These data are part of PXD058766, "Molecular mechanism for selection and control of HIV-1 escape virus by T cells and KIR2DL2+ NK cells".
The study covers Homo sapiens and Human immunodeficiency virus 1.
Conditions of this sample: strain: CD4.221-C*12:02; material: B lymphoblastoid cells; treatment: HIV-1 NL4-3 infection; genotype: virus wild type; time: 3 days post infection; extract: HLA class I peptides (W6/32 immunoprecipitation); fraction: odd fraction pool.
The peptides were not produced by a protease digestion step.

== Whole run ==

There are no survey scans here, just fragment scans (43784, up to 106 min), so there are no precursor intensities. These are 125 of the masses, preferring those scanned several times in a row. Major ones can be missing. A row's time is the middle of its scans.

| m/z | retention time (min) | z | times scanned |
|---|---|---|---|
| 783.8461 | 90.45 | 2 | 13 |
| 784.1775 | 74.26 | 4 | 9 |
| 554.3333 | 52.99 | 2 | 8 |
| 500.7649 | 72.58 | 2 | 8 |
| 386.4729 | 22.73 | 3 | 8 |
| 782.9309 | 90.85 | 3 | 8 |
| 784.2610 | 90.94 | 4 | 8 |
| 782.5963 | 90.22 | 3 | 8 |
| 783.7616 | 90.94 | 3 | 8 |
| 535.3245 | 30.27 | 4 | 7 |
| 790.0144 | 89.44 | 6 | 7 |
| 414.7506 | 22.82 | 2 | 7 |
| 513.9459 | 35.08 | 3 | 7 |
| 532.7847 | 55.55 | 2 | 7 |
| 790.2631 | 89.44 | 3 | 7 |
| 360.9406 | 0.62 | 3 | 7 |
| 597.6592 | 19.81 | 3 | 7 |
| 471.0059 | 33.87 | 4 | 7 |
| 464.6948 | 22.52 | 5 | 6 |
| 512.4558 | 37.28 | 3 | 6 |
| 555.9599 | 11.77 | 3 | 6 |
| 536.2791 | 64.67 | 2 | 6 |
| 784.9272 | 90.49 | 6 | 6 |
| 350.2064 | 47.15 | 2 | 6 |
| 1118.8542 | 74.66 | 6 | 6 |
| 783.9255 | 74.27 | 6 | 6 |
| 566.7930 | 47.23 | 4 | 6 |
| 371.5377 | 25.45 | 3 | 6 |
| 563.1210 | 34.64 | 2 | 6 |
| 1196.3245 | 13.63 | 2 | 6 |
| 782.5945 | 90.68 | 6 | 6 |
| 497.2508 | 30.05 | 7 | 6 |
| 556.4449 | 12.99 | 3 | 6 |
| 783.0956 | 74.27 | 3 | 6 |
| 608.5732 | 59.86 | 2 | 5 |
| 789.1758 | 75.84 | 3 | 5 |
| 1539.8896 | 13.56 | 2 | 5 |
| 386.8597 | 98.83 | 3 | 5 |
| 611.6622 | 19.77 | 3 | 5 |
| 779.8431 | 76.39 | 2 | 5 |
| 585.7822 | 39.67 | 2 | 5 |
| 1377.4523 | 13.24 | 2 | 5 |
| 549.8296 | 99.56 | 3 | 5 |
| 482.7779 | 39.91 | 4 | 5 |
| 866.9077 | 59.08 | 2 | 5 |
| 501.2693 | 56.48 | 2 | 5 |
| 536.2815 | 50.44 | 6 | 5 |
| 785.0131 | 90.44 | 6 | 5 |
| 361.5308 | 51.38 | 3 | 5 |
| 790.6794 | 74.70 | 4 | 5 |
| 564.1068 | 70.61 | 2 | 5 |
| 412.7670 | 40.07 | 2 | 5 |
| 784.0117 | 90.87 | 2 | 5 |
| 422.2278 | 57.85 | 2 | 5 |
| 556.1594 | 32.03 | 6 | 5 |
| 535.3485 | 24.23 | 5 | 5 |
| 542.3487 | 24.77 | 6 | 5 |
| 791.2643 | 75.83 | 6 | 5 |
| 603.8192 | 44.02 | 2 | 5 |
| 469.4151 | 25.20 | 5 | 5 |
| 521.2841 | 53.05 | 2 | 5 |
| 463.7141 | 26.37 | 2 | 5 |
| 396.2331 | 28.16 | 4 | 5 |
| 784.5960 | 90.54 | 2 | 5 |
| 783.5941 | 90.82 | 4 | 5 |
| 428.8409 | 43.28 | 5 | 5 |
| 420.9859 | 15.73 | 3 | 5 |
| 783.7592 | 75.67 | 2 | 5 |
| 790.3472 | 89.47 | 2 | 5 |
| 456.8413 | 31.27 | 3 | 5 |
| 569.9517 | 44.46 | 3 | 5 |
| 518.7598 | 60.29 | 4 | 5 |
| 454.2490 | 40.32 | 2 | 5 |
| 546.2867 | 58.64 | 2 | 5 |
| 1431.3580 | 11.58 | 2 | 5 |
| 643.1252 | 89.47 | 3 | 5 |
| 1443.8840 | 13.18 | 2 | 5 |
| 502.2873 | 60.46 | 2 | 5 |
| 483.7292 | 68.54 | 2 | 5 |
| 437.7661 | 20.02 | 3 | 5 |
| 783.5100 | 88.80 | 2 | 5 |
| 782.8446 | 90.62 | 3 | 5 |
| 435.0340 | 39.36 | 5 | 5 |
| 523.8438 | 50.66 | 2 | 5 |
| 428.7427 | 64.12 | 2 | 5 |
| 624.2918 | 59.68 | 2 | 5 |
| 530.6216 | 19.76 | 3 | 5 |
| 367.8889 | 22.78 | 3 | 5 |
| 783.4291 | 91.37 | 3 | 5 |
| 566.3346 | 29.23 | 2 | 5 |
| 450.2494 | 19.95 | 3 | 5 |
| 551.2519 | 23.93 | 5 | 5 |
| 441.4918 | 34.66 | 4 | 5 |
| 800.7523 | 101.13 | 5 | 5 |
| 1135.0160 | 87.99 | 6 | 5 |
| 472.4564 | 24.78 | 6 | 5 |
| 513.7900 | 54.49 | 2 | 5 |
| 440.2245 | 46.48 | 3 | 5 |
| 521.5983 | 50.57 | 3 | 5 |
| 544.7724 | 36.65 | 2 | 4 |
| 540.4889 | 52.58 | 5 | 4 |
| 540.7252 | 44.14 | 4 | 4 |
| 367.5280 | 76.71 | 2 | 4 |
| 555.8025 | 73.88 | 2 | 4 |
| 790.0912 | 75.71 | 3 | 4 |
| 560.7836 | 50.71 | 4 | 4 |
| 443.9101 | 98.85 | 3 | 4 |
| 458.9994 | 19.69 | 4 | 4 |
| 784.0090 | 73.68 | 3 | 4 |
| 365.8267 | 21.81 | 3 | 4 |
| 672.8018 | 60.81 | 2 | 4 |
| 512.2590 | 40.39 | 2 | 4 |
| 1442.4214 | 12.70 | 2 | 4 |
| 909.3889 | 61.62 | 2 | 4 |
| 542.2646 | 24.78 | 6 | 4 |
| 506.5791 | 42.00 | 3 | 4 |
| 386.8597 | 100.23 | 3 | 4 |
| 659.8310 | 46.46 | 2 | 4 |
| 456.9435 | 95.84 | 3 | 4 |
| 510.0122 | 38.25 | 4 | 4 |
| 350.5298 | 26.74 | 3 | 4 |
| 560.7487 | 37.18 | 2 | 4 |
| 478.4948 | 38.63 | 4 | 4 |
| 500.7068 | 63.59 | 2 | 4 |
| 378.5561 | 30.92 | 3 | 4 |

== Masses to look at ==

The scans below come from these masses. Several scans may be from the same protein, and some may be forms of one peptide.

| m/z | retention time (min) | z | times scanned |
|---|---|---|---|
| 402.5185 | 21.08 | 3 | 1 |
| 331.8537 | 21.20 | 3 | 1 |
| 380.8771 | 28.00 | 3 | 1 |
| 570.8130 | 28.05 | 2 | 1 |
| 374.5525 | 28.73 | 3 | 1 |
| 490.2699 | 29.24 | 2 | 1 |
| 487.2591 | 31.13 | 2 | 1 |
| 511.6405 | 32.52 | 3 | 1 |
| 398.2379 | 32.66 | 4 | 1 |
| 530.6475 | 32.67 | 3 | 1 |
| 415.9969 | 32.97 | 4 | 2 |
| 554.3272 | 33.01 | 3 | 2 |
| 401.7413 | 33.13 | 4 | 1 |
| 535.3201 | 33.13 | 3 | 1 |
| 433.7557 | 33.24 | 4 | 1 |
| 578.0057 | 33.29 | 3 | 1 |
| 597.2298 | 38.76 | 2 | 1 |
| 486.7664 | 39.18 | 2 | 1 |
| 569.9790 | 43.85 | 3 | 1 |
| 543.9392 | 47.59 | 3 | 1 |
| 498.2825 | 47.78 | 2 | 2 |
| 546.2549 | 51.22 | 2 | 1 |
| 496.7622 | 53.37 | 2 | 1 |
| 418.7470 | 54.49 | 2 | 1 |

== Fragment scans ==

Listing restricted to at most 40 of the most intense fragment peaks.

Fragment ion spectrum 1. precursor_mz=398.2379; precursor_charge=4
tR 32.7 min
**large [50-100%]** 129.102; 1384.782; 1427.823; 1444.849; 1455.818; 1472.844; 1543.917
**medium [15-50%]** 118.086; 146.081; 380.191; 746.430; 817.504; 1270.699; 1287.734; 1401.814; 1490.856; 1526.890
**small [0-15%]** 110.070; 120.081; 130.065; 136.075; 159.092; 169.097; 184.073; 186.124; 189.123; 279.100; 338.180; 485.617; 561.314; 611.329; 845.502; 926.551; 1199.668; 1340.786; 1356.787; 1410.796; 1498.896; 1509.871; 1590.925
First choice: GKKRFEVKKWNAV
Reliability: high, 90%
Protein: E3 ubiquitin-protein ligase RBX1 (RBX1, P62877)
Marked peaks:
m/z 118.086: y1
m/z 120.081: immonium F
m/z 159.092: immonium W
m/z 169.097: b2-NH3
m/z 186.124: b2
m/z 189.123: y2
m/z 561.314: int KRFE
m/z 746.430: b6
m/z 817.504: a7
m/z 845.502: b7
m/z 1384.782: b11-NH3
m/z 1401.814: b11
m/z 1444.849: a12
m/z 1455.818: b12-NH3
m/z 1472.844: b12

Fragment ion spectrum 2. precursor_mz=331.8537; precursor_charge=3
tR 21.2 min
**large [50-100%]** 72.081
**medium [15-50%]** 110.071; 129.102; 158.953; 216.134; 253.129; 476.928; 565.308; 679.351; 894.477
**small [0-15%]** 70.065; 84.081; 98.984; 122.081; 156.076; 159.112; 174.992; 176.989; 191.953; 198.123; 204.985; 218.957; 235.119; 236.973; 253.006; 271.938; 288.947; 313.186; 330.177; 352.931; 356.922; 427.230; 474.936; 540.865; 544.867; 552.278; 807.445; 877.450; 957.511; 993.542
First choice: VSKNPSKPH
Reliability: very high, 99%
Protein: Exportin-2 (CSE1L, P55060)
Marked peaks:
m/z 70.065: immonium P
m/z 72.081: immonium V
m/z 84.081: immonium K-NH3
m/z 110.071: immonium H
m/z 156.076: y1
m/z 159.112: a2
m/z 198.123: int SK-H2O
m/z 216.134: int SK
m/z 235.119: y2-H2O
m/z 253.129: y2
m/z 313.186: int PSK
m/z 330.177: int SKN
m/z 427.230: int SKNP
m/z 565.308: y5
m/z 679.351: y6
m/z 807.445: y7
m/z 877.450: y8-NH3
m/z 894.477: y8
m/z 993.542: parent

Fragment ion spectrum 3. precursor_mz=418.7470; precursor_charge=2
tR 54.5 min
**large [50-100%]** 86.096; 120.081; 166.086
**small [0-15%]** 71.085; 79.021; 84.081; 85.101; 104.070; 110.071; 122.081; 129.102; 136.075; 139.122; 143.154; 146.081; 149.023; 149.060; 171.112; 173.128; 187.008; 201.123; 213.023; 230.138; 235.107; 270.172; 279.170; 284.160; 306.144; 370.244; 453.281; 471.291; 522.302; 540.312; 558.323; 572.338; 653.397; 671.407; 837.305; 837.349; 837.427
First choice: KAAVTSLF
Reliability: high, 95%
Protein: Hemoglobin fetal subunit beta (P02081, Bos taurus) (or a close relative), a common contaminant
Marked peaks:
m/z 84.081: immonium K-NH3
m/z 86.096: immonium L/I
m/z 120.081: immonium F
m/z 166.086: y1
m/z 171.112: int AV
m/z 173.128: int VT-CO
m/z 201.123: int VT
m/z 279.170: y2
m/z 370.244: b4
m/z 453.281: b5-H2O
m/z 471.291: b5
m/z 540.312: b6-H2O
m/z 558.323: b6
m/z 653.397: b7-H2O
m/z 671.407: b7

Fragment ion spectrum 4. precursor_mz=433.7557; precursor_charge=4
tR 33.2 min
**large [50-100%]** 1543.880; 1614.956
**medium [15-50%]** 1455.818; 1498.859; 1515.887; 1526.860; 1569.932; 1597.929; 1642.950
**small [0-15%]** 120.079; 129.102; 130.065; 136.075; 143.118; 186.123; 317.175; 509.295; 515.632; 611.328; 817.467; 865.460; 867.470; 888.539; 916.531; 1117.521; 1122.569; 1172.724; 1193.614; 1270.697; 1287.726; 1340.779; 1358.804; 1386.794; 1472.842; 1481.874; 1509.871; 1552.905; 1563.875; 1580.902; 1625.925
First choice: AGKKRFEVKKWNAVA
Reliability: very high, 99%
Protein: E3 ubiquitin-protein ligase RBX1 (RBX1, P62877)
Marked peaks:
m/z 120.079: b3-H2O 2+
m/z 817.467: b7
m/z 888.539: a8
m/z 916.531: b8
m/z 1172.724: b10
m/z 1358.804: b11
m/z 1455.818: b12-NH3
m/z 1472.842: b12
m/z 1515.887: a13
m/z 1526.860: b13-NH3
m/z 1543.880: b13
m/z 1614.956: a14
m/z 1625.925: b14-NH3
m/z 1642.950: b14

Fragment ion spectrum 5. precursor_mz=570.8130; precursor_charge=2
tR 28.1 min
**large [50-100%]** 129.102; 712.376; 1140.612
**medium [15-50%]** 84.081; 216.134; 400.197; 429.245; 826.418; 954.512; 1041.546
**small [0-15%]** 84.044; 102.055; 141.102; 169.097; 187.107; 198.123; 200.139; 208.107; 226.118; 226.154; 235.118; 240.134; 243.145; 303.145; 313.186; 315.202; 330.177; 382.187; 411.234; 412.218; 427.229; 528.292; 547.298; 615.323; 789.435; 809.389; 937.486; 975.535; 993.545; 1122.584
Compared with scan 2, this peptide measures about 147.07 Da heavier. Moved by the same mass: scan 2's y1 to 303.145 (y2 here), y2 to 400.197 (y3 here), y5 to 712.376 (y6 here), y6 to 826.418 (y7 here), y7 to 954.512 (y8 here).
First choice: VSKNPSKPHF
Reliability: very high, 99%
Protein: Exportin-2 (CSE1L, P55060)
Marked peaks:
m/z 84.081: immonium K-NH3
m/z 169.097: b2-H2O
m/z 187.107: b2
m/z 198.123: int SK-H2O
m/z 216.134: int SK
m/z 226.154: int KP
m/z 235.118: int PH
m/z 243.145: int KN
m/z 303.145: y2
m/z 313.186: int PSK
m/z 315.202: b3
m/z 330.177: int SKN
m/z 382.187: y3-H2O
m/z 400.197: y3
m/z 411.234: b4-H2O
m/z 412.218: b4-NH3
m/z 427.229: int SKNP
m/z 429.245: b4
m/z 528.292: y4
m/z 547.298: int PSKPH
m/z 615.323: y5
m/z 712.376: y6
m/z 809.389: y7-NH3
m/z 826.418: y7
m/z 937.486: y8-NH3
m/z 954.512: y8
m/z 975.535: b9
m/z 1041.546: y9
m/z 1140.612: parent

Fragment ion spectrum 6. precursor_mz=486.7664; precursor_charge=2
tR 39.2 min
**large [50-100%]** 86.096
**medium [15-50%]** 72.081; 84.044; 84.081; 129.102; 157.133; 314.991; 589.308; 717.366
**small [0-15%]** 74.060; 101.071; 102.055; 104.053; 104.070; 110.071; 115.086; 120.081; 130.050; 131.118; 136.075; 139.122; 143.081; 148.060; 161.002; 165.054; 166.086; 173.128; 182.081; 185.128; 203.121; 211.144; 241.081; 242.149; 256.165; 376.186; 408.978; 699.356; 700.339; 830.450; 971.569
First choice: AAIQGRPPY
Reliability: very high, 99%
Protein: Constitutive coactivator of PPAR-gamma-like protein 1 (FAM120A, Q9NZB2)
Marked peaks:
m/z 84.044: immonium Q-NH3
m/z 86.096: immonium L/I
m/z 101.071: immonium Q
m/z 115.086: a2
m/z 136.075: immonium Y
m/z 143.081: b2
m/z 157.133: int AI-CO
m/z 182.081: y1
m/z 185.128: int AI
m/z 242.149: int IQ
m/z 256.165: b3
m/z 376.186: y3
m/z 589.308: y5
m/z 700.339: y6-NH3
m/z 717.366: y6
m/z 830.450: y7

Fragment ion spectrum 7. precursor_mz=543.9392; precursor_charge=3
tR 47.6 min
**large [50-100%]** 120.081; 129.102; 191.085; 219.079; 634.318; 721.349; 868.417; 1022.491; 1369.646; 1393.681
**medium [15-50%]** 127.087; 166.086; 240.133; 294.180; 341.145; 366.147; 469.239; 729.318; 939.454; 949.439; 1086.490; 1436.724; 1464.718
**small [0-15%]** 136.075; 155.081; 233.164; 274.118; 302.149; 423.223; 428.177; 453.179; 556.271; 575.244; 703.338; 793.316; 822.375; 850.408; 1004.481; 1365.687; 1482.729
First choice: FIYTREGRPSGEAF
Reliability: high, 90%
Protein: Heterogeneous nuclear ribonucleoprotein H (HNRNPH1, P31943) (or a close relative)
Marked peaks:
m/z 120.081: immonium F
m/z 136.075: immonium Y
m/z 166.086: y1
m/z 233.164: a2
m/z 850.408: b7-NH3
m/z 949.439: y9
m/z 1365.687: a12
m/z 1369.646: y12
m/z 1393.681: b12
m/z 1436.724: a13
m/z 1464.718: b13
m/z 1482.729: y13
Likely interfering peptide: M[Oxidation]AFSPNEKF, charge 2, m/z 543.75; its peaks: b2 219.079, y2 294.180, b3 366.147, y3 423.223, b4 453.179, y5 634.318, y6 721.349, b7 793.316, y7 868.417, y8 939.454

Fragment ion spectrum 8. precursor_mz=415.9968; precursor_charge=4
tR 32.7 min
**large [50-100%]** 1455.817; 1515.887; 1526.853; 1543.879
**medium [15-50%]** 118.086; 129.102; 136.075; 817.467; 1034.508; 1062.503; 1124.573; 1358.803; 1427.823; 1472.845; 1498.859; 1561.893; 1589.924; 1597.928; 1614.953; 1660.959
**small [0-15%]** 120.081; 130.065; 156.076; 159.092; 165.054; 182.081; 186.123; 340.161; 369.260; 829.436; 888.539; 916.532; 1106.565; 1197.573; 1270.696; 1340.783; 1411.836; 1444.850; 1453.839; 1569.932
Compared with scan 1, the neutral mass is about 71.04 Da heavier. Recurring here: that scan's y1. Shifted by that mass: scan 1's b6 to 817.467 (b7 here), b7 to 916.532 (b8 here), b11 to 1472.845 (b12 here), b12 to 1543.879 (b13 here).
First choice: AGKKRFEVKKWNAV
Reliability: high, 90%
Protein: E3 ubiquitin-protein ligase RBX1 (RBX1, P62877)
Marked peaks:
m/z 118.086: y1
m/z 120.081: b3-H2O 2+
m/z 159.092: immonium W
m/z 186.123: int GK
m/z 817.467: b7
m/z 888.539: a8
m/z 916.532: b8
m/z 1340.783: b11-H2O
m/z 1358.803: b11
m/z 1444.850: a12
m/z 1455.817: b12-NH3
m/z 1472.845: b12
m/z 1515.887: y12-NH3
m/z 1526.853: b13-NH3
m/z 1543.879: b13
m/z 1589.924: y13
m/z 1660.959: parent

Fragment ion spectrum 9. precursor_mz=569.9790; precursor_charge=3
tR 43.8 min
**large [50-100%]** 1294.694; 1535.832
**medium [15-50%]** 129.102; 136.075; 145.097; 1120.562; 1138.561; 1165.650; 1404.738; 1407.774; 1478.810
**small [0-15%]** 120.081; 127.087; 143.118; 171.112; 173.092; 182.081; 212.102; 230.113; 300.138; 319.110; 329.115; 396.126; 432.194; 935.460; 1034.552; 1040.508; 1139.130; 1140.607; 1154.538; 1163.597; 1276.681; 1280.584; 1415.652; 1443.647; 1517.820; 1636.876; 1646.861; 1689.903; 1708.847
First choice: ATGALEGQMFRKTGKL
Reliability: high, 90%
Protein: Cathepsin L2 (CTSV, O60911)
Marked peaks:
m/z 120.081: immonium F
m/z 145.097: a2
m/z 173.092: b2
m/z 212.102: b3-H2O
m/z 230.113: b3
m/z 1165.650: y10
m/z 1276.681: y11-H2O
m/z 1294.694: y11
m/z 1407.774: y12
m/z 1478.810: y13
m/z 1517.820: y14-H2O
m/z 1535.832: y14
m/z 1636.876: y15

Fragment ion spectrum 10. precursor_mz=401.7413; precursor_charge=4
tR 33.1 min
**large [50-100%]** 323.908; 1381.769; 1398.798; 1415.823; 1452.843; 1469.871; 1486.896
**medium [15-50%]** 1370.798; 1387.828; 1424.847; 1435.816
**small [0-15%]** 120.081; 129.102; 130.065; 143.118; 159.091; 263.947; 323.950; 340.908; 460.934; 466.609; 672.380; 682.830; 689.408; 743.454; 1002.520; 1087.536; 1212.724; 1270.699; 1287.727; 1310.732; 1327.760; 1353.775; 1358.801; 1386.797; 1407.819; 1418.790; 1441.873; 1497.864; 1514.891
Relative to scan 4, the neutral mass is about 128.06 Da lighter. Shifted by that mass: that scan's b7 to 689.408 (b5 here), b13 to 1415.823 (b11 here), b14 to 1514.891 (b12 here).
First choice: KKRFEVKKWNAVA
Reliability: high, 90%
Protein: E3 ubiquitin-protein ligase RBX1 (RBX1, P62877)
Marked peaks:
m/z 120.081: immonium F
m/z 129.102: b2 2+
m/z 159.091: immonium W
m/z 672.380: b5-NH3
m/z 689.408: b5
m/z 1212.724: b9-H2O
m/z 1327.760: b10-NH3
m/z 1387.828: a11
m/z 1398.798: b11-NH3
m/z 1415.823: b11
m/z 1486.896: a12
m/z 1497.864: b12-NH3
m/z 1514.891: b12

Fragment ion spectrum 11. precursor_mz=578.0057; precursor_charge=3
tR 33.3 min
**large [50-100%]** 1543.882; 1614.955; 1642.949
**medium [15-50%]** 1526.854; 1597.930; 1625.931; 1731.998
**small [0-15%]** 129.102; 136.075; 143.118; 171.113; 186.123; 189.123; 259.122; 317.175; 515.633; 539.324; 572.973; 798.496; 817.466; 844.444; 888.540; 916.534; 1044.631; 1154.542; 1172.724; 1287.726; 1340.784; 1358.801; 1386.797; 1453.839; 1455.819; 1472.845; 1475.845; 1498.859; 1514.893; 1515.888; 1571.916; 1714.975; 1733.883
Same neutral mass as scan 4, in a different charge state and at about the same time. The peaks in common include that scan's b7, b8, b10, b11, b12, b13 and b14.
First choice: AGKKRFEVKKWNAVA
Reliability: very high, 99%
Protein: E3 ubiquitin-protein ligase RBX1 (RBX1, P62877)
Marked peaks:
m/z 171.113: y2-H2O
m/z 186.123: int GK
m/z 189.123: y2
m/z 817.466: b7
m/z 888.540: a8
m/z 916.534: b8
m/z 1044.631: b9
m/z 1172.724: b10
m/z 1340.784: b11-H2O
m/z 1358.801: b11
m/z 1455.819: b12-NH3
m/z 1472.845: b12
m/z 1475.845: y12
m/z 1515.888: a13
m/z 1526.854: b13-NH3
m/z 1543.882: b13
m/z 1614.955: a14
m/z 1625.931: b14-NH3
m/z 1642.949: b14
m/z 1731.998: parent

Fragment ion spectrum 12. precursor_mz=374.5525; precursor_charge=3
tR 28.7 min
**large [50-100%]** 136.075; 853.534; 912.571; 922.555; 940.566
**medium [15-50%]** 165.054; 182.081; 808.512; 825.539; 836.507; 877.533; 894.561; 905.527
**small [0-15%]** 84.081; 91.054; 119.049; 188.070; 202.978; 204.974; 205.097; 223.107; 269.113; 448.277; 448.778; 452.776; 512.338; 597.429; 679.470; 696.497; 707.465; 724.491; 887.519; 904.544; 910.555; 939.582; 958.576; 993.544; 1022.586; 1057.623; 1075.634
First choice: KARRIVESY
Reliability: very high, 99%
Protein: Prolyl 3-hydroxylase 2 (P3H2, Q8IVL5)
Marked peaks:
m/z 84.081: immonium K-NH3
m/z 136.075: immonium Y
m/z 182.081: y1
m/z 269.113: y2
m/z 512.338: b4
m/z 696.497: a6
m/z 707.465: b6-NH3
m/z 724.491: b6
m/z 825.539: a7
m/z 836.507: b7-NH3
m/z 853.534: b7
m/z 912.571: a8
m/z 922.555: b8-H2O
m/z 940.566: b8
m/z 993.544: y8

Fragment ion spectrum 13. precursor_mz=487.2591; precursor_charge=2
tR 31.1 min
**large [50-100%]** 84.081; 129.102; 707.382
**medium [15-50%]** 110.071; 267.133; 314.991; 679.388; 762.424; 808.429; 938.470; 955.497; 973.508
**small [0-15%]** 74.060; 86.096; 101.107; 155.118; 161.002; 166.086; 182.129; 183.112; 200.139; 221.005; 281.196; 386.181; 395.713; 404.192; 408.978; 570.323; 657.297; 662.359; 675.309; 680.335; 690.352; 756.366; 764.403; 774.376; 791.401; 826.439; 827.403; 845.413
First choice: KAVEAAHTF
Reliability: very high, 99%
Protein: Prolyl 3-hydroxylase 2 (P3H2, Q8IVL5)
Marked peaks:
m/z 74.060: immonium T
m/z 84.081: immonium K-NH3
m/z 101.107: a1
m/z 110.071: immonium H
m/z 166.086: y1
m/z 182.129: b2-H2O
m/z 183.112: b2-NH3
m/z 200.139: b2
m/z 267.133: y2
m/z 281.196: b3-H2O
m/z 386.181: y3-H2O
m/z 395.713: b8-H2O 2+
m/z 404.192: y3
m/z 570.323: b6
m/z 657.297: y6-H2O
m/z 675.309: y6
m/z 679.388: a7
m/z 690.352: b7-NH3
m/z 707.382: b7
m/z 756.366: y7-H2O
m/z 774.376: y7
m/z 791.401: b8-NH3
m/z 808.429: b8
m/z 827.403: y8-H2O
m/z 845.413: y8
m/z 973.508: parent

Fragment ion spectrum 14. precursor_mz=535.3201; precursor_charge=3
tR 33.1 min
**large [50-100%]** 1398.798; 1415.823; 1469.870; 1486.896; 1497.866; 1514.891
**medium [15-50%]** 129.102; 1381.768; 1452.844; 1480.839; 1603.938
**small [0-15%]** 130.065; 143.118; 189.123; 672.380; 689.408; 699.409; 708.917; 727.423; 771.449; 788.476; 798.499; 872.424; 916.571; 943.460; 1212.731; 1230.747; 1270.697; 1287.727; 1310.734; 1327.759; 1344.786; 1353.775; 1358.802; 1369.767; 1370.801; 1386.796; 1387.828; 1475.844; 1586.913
The same neutral mass as scan 10, in a different charge state and at about the same time. The peaks in common include that scan's b2 2+, b5, b11 and b12.
First choice: KKRFEVKKWNAVA
Reliability: very high, 99%
Protein: E3 ubiquitin-protein ligase RBX1 (RBX1, P62877)
Marked peaks:
m/z 129.102: b2 2+
m/z 189.123: y2
m/z 672.380: b5-NH3
m/z 689.408: b5
m/z 699.409: b11-H2O 2+
m/z 771.449: b6-NH3
m/z 788.476: b6
m/z 916.571: b7
m/z 1212.731: b9-H2O
m/z 1230.747: b9
m/z 1327.759: b10-NH3
m/z 1344.786: b10
m/z 1387.828: a11
m/z 1398.798: b11-NH3
m/z 1415.823: b11
m/z 1475.844: y12
m/z 1486.896: a12
m/z 1497.866: b12-NH3
m/z 1514.891: b12
m/z 1603.938: parent

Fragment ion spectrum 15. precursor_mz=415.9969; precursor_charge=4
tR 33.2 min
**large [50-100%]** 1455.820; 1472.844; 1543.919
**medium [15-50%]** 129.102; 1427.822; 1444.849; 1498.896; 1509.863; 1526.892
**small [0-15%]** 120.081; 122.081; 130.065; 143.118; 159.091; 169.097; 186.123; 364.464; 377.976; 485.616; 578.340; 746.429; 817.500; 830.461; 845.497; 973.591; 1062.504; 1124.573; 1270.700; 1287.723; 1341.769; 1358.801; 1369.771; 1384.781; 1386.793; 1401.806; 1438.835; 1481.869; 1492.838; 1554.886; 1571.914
Against scan 14, the neutral mass is about 57.02 Da heavier. Shifted by that mass: scan 14's b5 to 746.429 (b6 here), b6 to 845.497 (b7 here), b7 to 973.591 (b8 here), b10 to 1401.806 (b11 here), b11 to 1472.844 (b12 here).
First choice: GKKRFEVKKWNAVA
Reliability: very high, 99%
Protein: E3 ubiquitin-protein ligase RBX1 (RBX1, P62877)
Marked peaks:
m/z 120.081: immonium F
m/z 159.091: immonium W
m/z 169.097: b2-NH3
m/z 186.123: b2
m/z 746.429: b6
m/z 817.500: a7
m/z 845.497: b7
m/z 973.591: b8
m/z 1384.781: b11-NH3
m/z 1401.806: b11
m/z 1444.849: a12
m/z 1455.820: b12-NH3
m/z 1472.844: b12
m/z 1543.919: a13
m/z 1554.886: b13-NH3
m/z 1571.914: b13

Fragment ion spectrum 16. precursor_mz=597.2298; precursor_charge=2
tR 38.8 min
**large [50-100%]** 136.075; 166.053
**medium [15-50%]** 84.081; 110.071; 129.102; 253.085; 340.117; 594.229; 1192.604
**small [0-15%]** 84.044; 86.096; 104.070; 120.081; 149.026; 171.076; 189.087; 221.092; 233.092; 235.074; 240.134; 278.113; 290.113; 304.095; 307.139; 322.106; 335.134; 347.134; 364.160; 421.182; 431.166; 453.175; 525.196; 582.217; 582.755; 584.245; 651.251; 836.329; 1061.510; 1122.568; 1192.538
First choice: GGYGGGYGGQSSM[Oxidation]
Reliability: very high, 99%
Protein: Heterogeneous nuclear ribonucleoprotein H (HNRNPH1, P31943) (or a close relative)
Marked peaks:
m/z 84.044: immonium Q-NH3
m/z 136.075: immonium Y
m/z 166.053: y1
m/z 189.087: y2-CH4SO
m/z 221.092: int GY
m/z 235.074: y2-H2O
m/z 253.085: y2
m/z 278.113: b3
m/z 307.139: a4
m/z 322.106: y3-H2O
m/z 335.134: b4
m/z 340.117: y3
m/z 431.166: b6-H2O
m/z 525.196: y5
m/z 582.217: y6
m/z 594.229: b7-H2O
m/z 651.251: b8-H2O
m/z 836.329: b10-H2O

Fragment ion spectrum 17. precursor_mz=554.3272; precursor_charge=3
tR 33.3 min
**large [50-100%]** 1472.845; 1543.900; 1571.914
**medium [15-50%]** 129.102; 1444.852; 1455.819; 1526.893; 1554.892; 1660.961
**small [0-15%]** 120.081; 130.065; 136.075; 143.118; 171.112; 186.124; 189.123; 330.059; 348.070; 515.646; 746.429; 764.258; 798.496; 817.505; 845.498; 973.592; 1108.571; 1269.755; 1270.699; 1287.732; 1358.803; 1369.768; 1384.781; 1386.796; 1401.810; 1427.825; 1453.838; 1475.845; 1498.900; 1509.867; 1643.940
Same neutral mass as scan 15, in a different charge state and at about the same time. Shared peaks include scan 15's b2, b6, b7, b8, b11, b12 and b13.
First choice: GKKRFEVKKWNAVA
Reliability: very high, 99%
Protein: E3 ubiquitin-protein ligase RBX1 (RBX1, P62877)
Marked peaks:
m/z 120.081: immonium F
m/z 171.112: y2-H2O
m/z 186.124: b2
m/z 189.123: y2
m/z 746.429: b6
m/z 817.505: a7
m/z 845.498: b7
m/z 973.592: b8
m/z 1269.755: b10-H2O
m/z 1384.781: b11-NH3
m/z 1401.810: b11
m/z 1444.852: a12
m/z 1455.819: b12-NH3
m/z 1472.845: b12
m/z 1475.845: y12
m/z 1554.892: b13-NH3
m/z 1571.914: b13
m/z 1660.961: parent

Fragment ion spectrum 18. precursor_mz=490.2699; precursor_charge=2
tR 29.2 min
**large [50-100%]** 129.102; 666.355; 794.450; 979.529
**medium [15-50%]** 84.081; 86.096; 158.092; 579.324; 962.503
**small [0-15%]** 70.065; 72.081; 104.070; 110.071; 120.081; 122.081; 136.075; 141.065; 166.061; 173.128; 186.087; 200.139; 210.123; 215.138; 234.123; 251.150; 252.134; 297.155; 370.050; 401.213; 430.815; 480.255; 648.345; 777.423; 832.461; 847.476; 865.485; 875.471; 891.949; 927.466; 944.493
First choice: GKQSVGRTF
Reliability: moderate, 80%
Protein: Cingulin-like protein 1 (CGNL1, Q0VF96), if the peptide is right
Marked peaks:
m/z 72.081: immonium V
m/z 84.081: immonium K-NH3
m/z 120.081: immonium F
m/z 297.155: b3-NH3
m/z 401.213: b4
m/z 480.255: y4
m/z 579.324: y5
m/z 648.345: y6-H2O
m/z 666.355: y6
m/z 979.529: parent

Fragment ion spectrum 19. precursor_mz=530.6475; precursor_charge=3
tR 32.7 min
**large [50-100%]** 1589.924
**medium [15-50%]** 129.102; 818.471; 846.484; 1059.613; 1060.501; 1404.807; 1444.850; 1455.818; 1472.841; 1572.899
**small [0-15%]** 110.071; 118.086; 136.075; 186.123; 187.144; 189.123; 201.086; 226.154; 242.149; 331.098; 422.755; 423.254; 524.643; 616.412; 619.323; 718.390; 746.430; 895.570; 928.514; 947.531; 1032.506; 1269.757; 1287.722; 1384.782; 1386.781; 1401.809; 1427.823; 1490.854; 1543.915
The same neutral mass as scan 1, in a different charge state and at about the same time. The peaks in common include scan 1's b2, b6, b11, b12, y1 and y2.
First choice: GKKRFEVKKWNAV
Reliability: high, 90%
Protein: E3 ubiquitin-protein ligase RBX1 (RBX1, P62877)
Marked peaks:
m/z 118.086: y1
m/z 186.123: b2
m/z 189.123: y2
m/z 422.755: y7 2+
m/z 423.254: b7 2+
m/z 524.643: parent-H2O 3+
m/z 746.430: b6
m/z 1269.757: b10-H2O
m/z 1384.782: b11-NH3
m/z 1401.809: b11
m/z 1404.807: y11
m/z 1444.850: a12
m/z 1455.818: b12-NH3
m/z 1472.841: b12
m/z 1589.924: parent

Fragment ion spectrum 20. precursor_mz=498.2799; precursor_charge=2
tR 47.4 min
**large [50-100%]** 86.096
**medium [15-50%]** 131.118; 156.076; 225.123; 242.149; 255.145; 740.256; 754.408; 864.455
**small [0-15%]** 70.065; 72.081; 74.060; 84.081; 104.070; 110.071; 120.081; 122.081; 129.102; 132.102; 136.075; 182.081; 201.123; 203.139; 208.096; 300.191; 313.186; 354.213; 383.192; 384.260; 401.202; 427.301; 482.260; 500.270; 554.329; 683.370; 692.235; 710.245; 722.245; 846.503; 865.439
First choice: LQAESIVVH
Reliability: very high, 99%
Protein: Exportin-2 (CSE1L, P55060)
Marked peaks:
m/z 72.081: immonium V
m/z 86.096: immonium L/I
m/z 110.071: immonium H
m/z 156.076: y1
m/z 201.123: int SI
m/z 225.123: b2-NH3
m/z 242.149: b2
m/z 255.145: y2
m/z 300.191: int SIV
m/z 313.186: b3
m/z 354.213: y3
m/z 401.202: int AESI
m/z 554.329: y5
m/z 683.370: y6
m/z 754.408: y7
m/z 864.455: y8-H2O
m/z 865.439: y8-NH3

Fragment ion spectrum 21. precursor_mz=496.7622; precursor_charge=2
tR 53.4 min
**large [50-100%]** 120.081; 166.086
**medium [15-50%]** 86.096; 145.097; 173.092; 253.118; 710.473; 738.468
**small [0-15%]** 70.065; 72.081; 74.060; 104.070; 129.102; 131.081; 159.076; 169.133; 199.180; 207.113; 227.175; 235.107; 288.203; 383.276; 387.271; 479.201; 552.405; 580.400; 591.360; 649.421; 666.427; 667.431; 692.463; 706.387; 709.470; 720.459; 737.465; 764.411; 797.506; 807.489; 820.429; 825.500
First choice: TANDGFVRL
Reliability: very high, 99%
Protein: Heterogeneous nuclear ribonucleoprotein H (HNRNPH1, P31943) (or a close relative)
Marked peaks:
m/z 72.081: immonium V
m/z 74.060: a1
m/z 86.096: immonium L/I
m/z 120.081: immonium F
m/z 145.097: a2
m/z 173.092: b2
m/z 288.203: y2
m/z 387.271: y3
m/z 591.360: y5
m/z 706.387: y6
m/z 820.429: y7

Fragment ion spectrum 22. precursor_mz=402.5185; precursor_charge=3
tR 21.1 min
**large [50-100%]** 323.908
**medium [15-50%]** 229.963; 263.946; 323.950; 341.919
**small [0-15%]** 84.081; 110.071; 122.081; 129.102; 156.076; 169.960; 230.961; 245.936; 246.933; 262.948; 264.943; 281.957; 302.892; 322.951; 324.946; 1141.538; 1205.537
First choice: MSKDKANM[Oxidation]QH
Reliability: low, 40%
Close rivals: M[Oxidation]SKDKANMQH (very low, 20%)
These differ only in where the modification sits.
Protein: Heterogeneous nuclear ribonucleoprotein H (HNRNPH1, P31943), if the peptide is right
Marked peaks for the first candidate:
m/z 84.081: immonium K-NH3
m/z 110.071: immonium H
m/z 156.076: y1
m/z 1205.537: parent

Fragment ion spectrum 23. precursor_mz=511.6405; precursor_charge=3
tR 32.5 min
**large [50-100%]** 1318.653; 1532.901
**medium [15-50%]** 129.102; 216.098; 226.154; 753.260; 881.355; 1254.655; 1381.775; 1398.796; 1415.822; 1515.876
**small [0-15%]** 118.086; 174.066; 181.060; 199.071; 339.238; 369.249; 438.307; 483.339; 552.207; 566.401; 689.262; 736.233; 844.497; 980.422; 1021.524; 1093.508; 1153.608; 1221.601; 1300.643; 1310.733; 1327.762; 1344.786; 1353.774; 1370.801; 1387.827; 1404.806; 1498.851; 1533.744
Against scan 19, this peptide measures about 57.02 Da lighter. The peaks in common include that scan's y1 and y11. Shifted by that mass: that scan's b11 to 1344.786 (b10 here), b12 to 1415.822 (b11 here).
First choice: KKRFEVKKWNAV
Reliability: high, 90%
Protein: E3 ubiquitin-protein ligase RBX1 (RBX1, P62877)
Marked peaks:
m/z 118.086: y1
m/z 129.102: b2 2+
m/z 844.497: y7
m/z 1327.762: b10-NH3
m/z 1344.786: b10
m/z 1387.827: a11
m/z 1398.796: b11-NH3
m/z 1404.806: y11
m/z 1415.822: b11
m/z 1532.901: parent

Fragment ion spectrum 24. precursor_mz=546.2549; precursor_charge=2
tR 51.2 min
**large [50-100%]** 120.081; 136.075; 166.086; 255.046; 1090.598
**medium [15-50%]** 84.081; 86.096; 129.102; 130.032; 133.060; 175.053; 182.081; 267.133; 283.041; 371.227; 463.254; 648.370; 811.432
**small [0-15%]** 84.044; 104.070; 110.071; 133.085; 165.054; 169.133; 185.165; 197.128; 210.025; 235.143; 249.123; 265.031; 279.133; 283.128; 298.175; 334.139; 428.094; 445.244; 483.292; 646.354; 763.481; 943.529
First choice: KAFPDYSTY
Reliability: moderate, 80%
Close rivals: KLDFAM[Oxidation]STY (very low, 10%)
The fragments do not clearly separate these candidates.
Protein: Zinc finger protein 823 (ZNF823, P16415), if the peptide is right
Marked peaks for the first candidate:
m/z 84.081: immonium K-NH3
m/z 120.081: immonium F
m/z 136.075: immonium Y
m/z 182.081: y1
m/z 283.128: y2

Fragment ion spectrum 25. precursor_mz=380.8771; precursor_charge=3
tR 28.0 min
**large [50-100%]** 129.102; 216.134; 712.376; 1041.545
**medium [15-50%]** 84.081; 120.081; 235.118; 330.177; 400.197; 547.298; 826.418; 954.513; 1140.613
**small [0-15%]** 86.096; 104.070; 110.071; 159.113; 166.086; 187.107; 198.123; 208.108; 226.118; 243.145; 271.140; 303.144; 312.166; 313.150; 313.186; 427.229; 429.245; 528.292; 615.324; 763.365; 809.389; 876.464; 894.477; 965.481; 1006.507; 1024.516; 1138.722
Same neutral mass as scan 5, in a different charge state and at about the same time. Recurring here: scan 5's y2, y3, y4, y5, y6, y7, y8 and y9.
First choice: VSKNPSKPHF
Reliability: very high, 99%
Protein: Exportin-2 (CSE1L, P55060)
Marked peaks:
m/z 84.081: immonium K-NH3
m/z 110.071: immonium H
m/z 120.081: immonium F
m/z 159.113: a2
m/z 166.086: y1
m/z 187.107: b2
m/z 198.123: int SK-H2O
m/z 216.134: int SK
m/z 235.118: int PH
m/z 243.145: int KN
m/z 303.144: y2
m/z 312.166: int SKN-H2O
m/z 313.186: int PSK
m/z 330.177: int SKN
m/z 400.197: y3
m/z 427.229: int SKNP
m/z 429.245: b4
m/z 528.292: y4
m/z 547.298: int PSKPH
m/z 615.324: y5
m/z 712.376: y6
m/z 809.389: y7-NH3
m/z 826.418: y7
m/z 954.513: y8
m/z 1024.516: y9-NH3
m/z 1041.545: y9
m/z 1140.613: parent

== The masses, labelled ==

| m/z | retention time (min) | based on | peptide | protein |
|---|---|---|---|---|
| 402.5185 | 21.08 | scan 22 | MSKDKANM[Oxidation]QH (only a guess) | HNRNPH1, if the peptide is right |
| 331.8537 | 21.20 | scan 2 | VSKNPSKPH | CSE1L |
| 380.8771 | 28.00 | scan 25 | VSKNPSKPHF | CSE1L |
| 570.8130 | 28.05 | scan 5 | VSKNPSKPHF | CSE1L |
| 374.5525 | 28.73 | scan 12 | KARRIVESY | P3H2 |
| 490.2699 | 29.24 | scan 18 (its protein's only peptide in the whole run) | GKQSVGRTF (uncertain) | CGNL1, if the peptide is right (rests on one peptide) |
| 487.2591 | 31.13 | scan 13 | KAVEAAHTF | P3H2 |
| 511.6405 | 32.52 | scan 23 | KKRFEVKKWNAV | RBX1 |
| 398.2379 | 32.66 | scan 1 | GKKRFEVKKWNAV | RBX1 |
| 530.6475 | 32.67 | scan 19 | GKKRFEVKKWNAV | RBX1 |
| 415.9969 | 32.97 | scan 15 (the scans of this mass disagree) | GKKRFEVKKWNAVA | RBX1 |
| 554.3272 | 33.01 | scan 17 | GKKRFEVKKWNAVA | RBX1 |
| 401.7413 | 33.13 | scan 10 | KKRFEVKKWNAVA | RBX1 |
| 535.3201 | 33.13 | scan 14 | KKRFEVKKWNAVA | RBX1 |
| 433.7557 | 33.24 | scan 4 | AGKKRFEVKKWNAVA | RBX1 |
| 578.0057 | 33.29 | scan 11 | AGKKRFEVKKWNAVA | RBX1 |
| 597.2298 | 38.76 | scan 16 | GGYGGGYGGQSSM[Oxidation] | HNRNPH1 (or a close relative) |
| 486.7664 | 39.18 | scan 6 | AAIQGRPPY | FAM120A |
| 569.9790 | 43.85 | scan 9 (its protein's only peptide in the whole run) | ATGALEGQMFRKTGKL | CTSV (rests on one peptide) |
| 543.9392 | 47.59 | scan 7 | FIYTREGRPSGEAF | HNRNPH1 (or a close relative) |
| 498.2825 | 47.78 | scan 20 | LQAESIVVH | CSE1L |
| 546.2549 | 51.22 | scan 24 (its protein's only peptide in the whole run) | KAFPDYSTY (uncertain) | ZNF823, if the peptide is right (rests on one peptide) |
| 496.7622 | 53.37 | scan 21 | TANDGFVRL | HNRNPH1 (or a close relative) |
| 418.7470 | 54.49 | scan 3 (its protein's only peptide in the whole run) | KAAVTSLF | Hemoglobin fetal subunit beta (P02081) of Bos taurus (or a close relative), a contaminant (rests on one peptide) |

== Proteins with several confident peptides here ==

- Scans 1, 4, 8, 10, 11, 14, 15, 17, 19 and 23: 6 peptides of E3 ubiquitin-protein ligase RBX1 (RBX1, P62877). These scans cover residues 17-31 of its 108 residues.
- Scans 2, 5, 20 and 25: 3 peptides of Exportin-2 (CSE1L, P55060). These scans cover residues 511-519 and 605-614 of its 971 residues.
- Scans 7, 16 and 21: 3 peptides of Heterogeneous nuclear ribonucleoprotein H (HNRNPH1, P31943). These scans cover residues 45-58, 107-115 and 418-430 of its 449 residues. Each could also come from a close relative. Scan 22 may belong here too.
- Scans 12 and 13: 2 peptides of Prolyl 3-hydroxylase 2 (P3H2, Q8IVL5). These scans cover residues 166-174 and 537-545 of its 708 residues.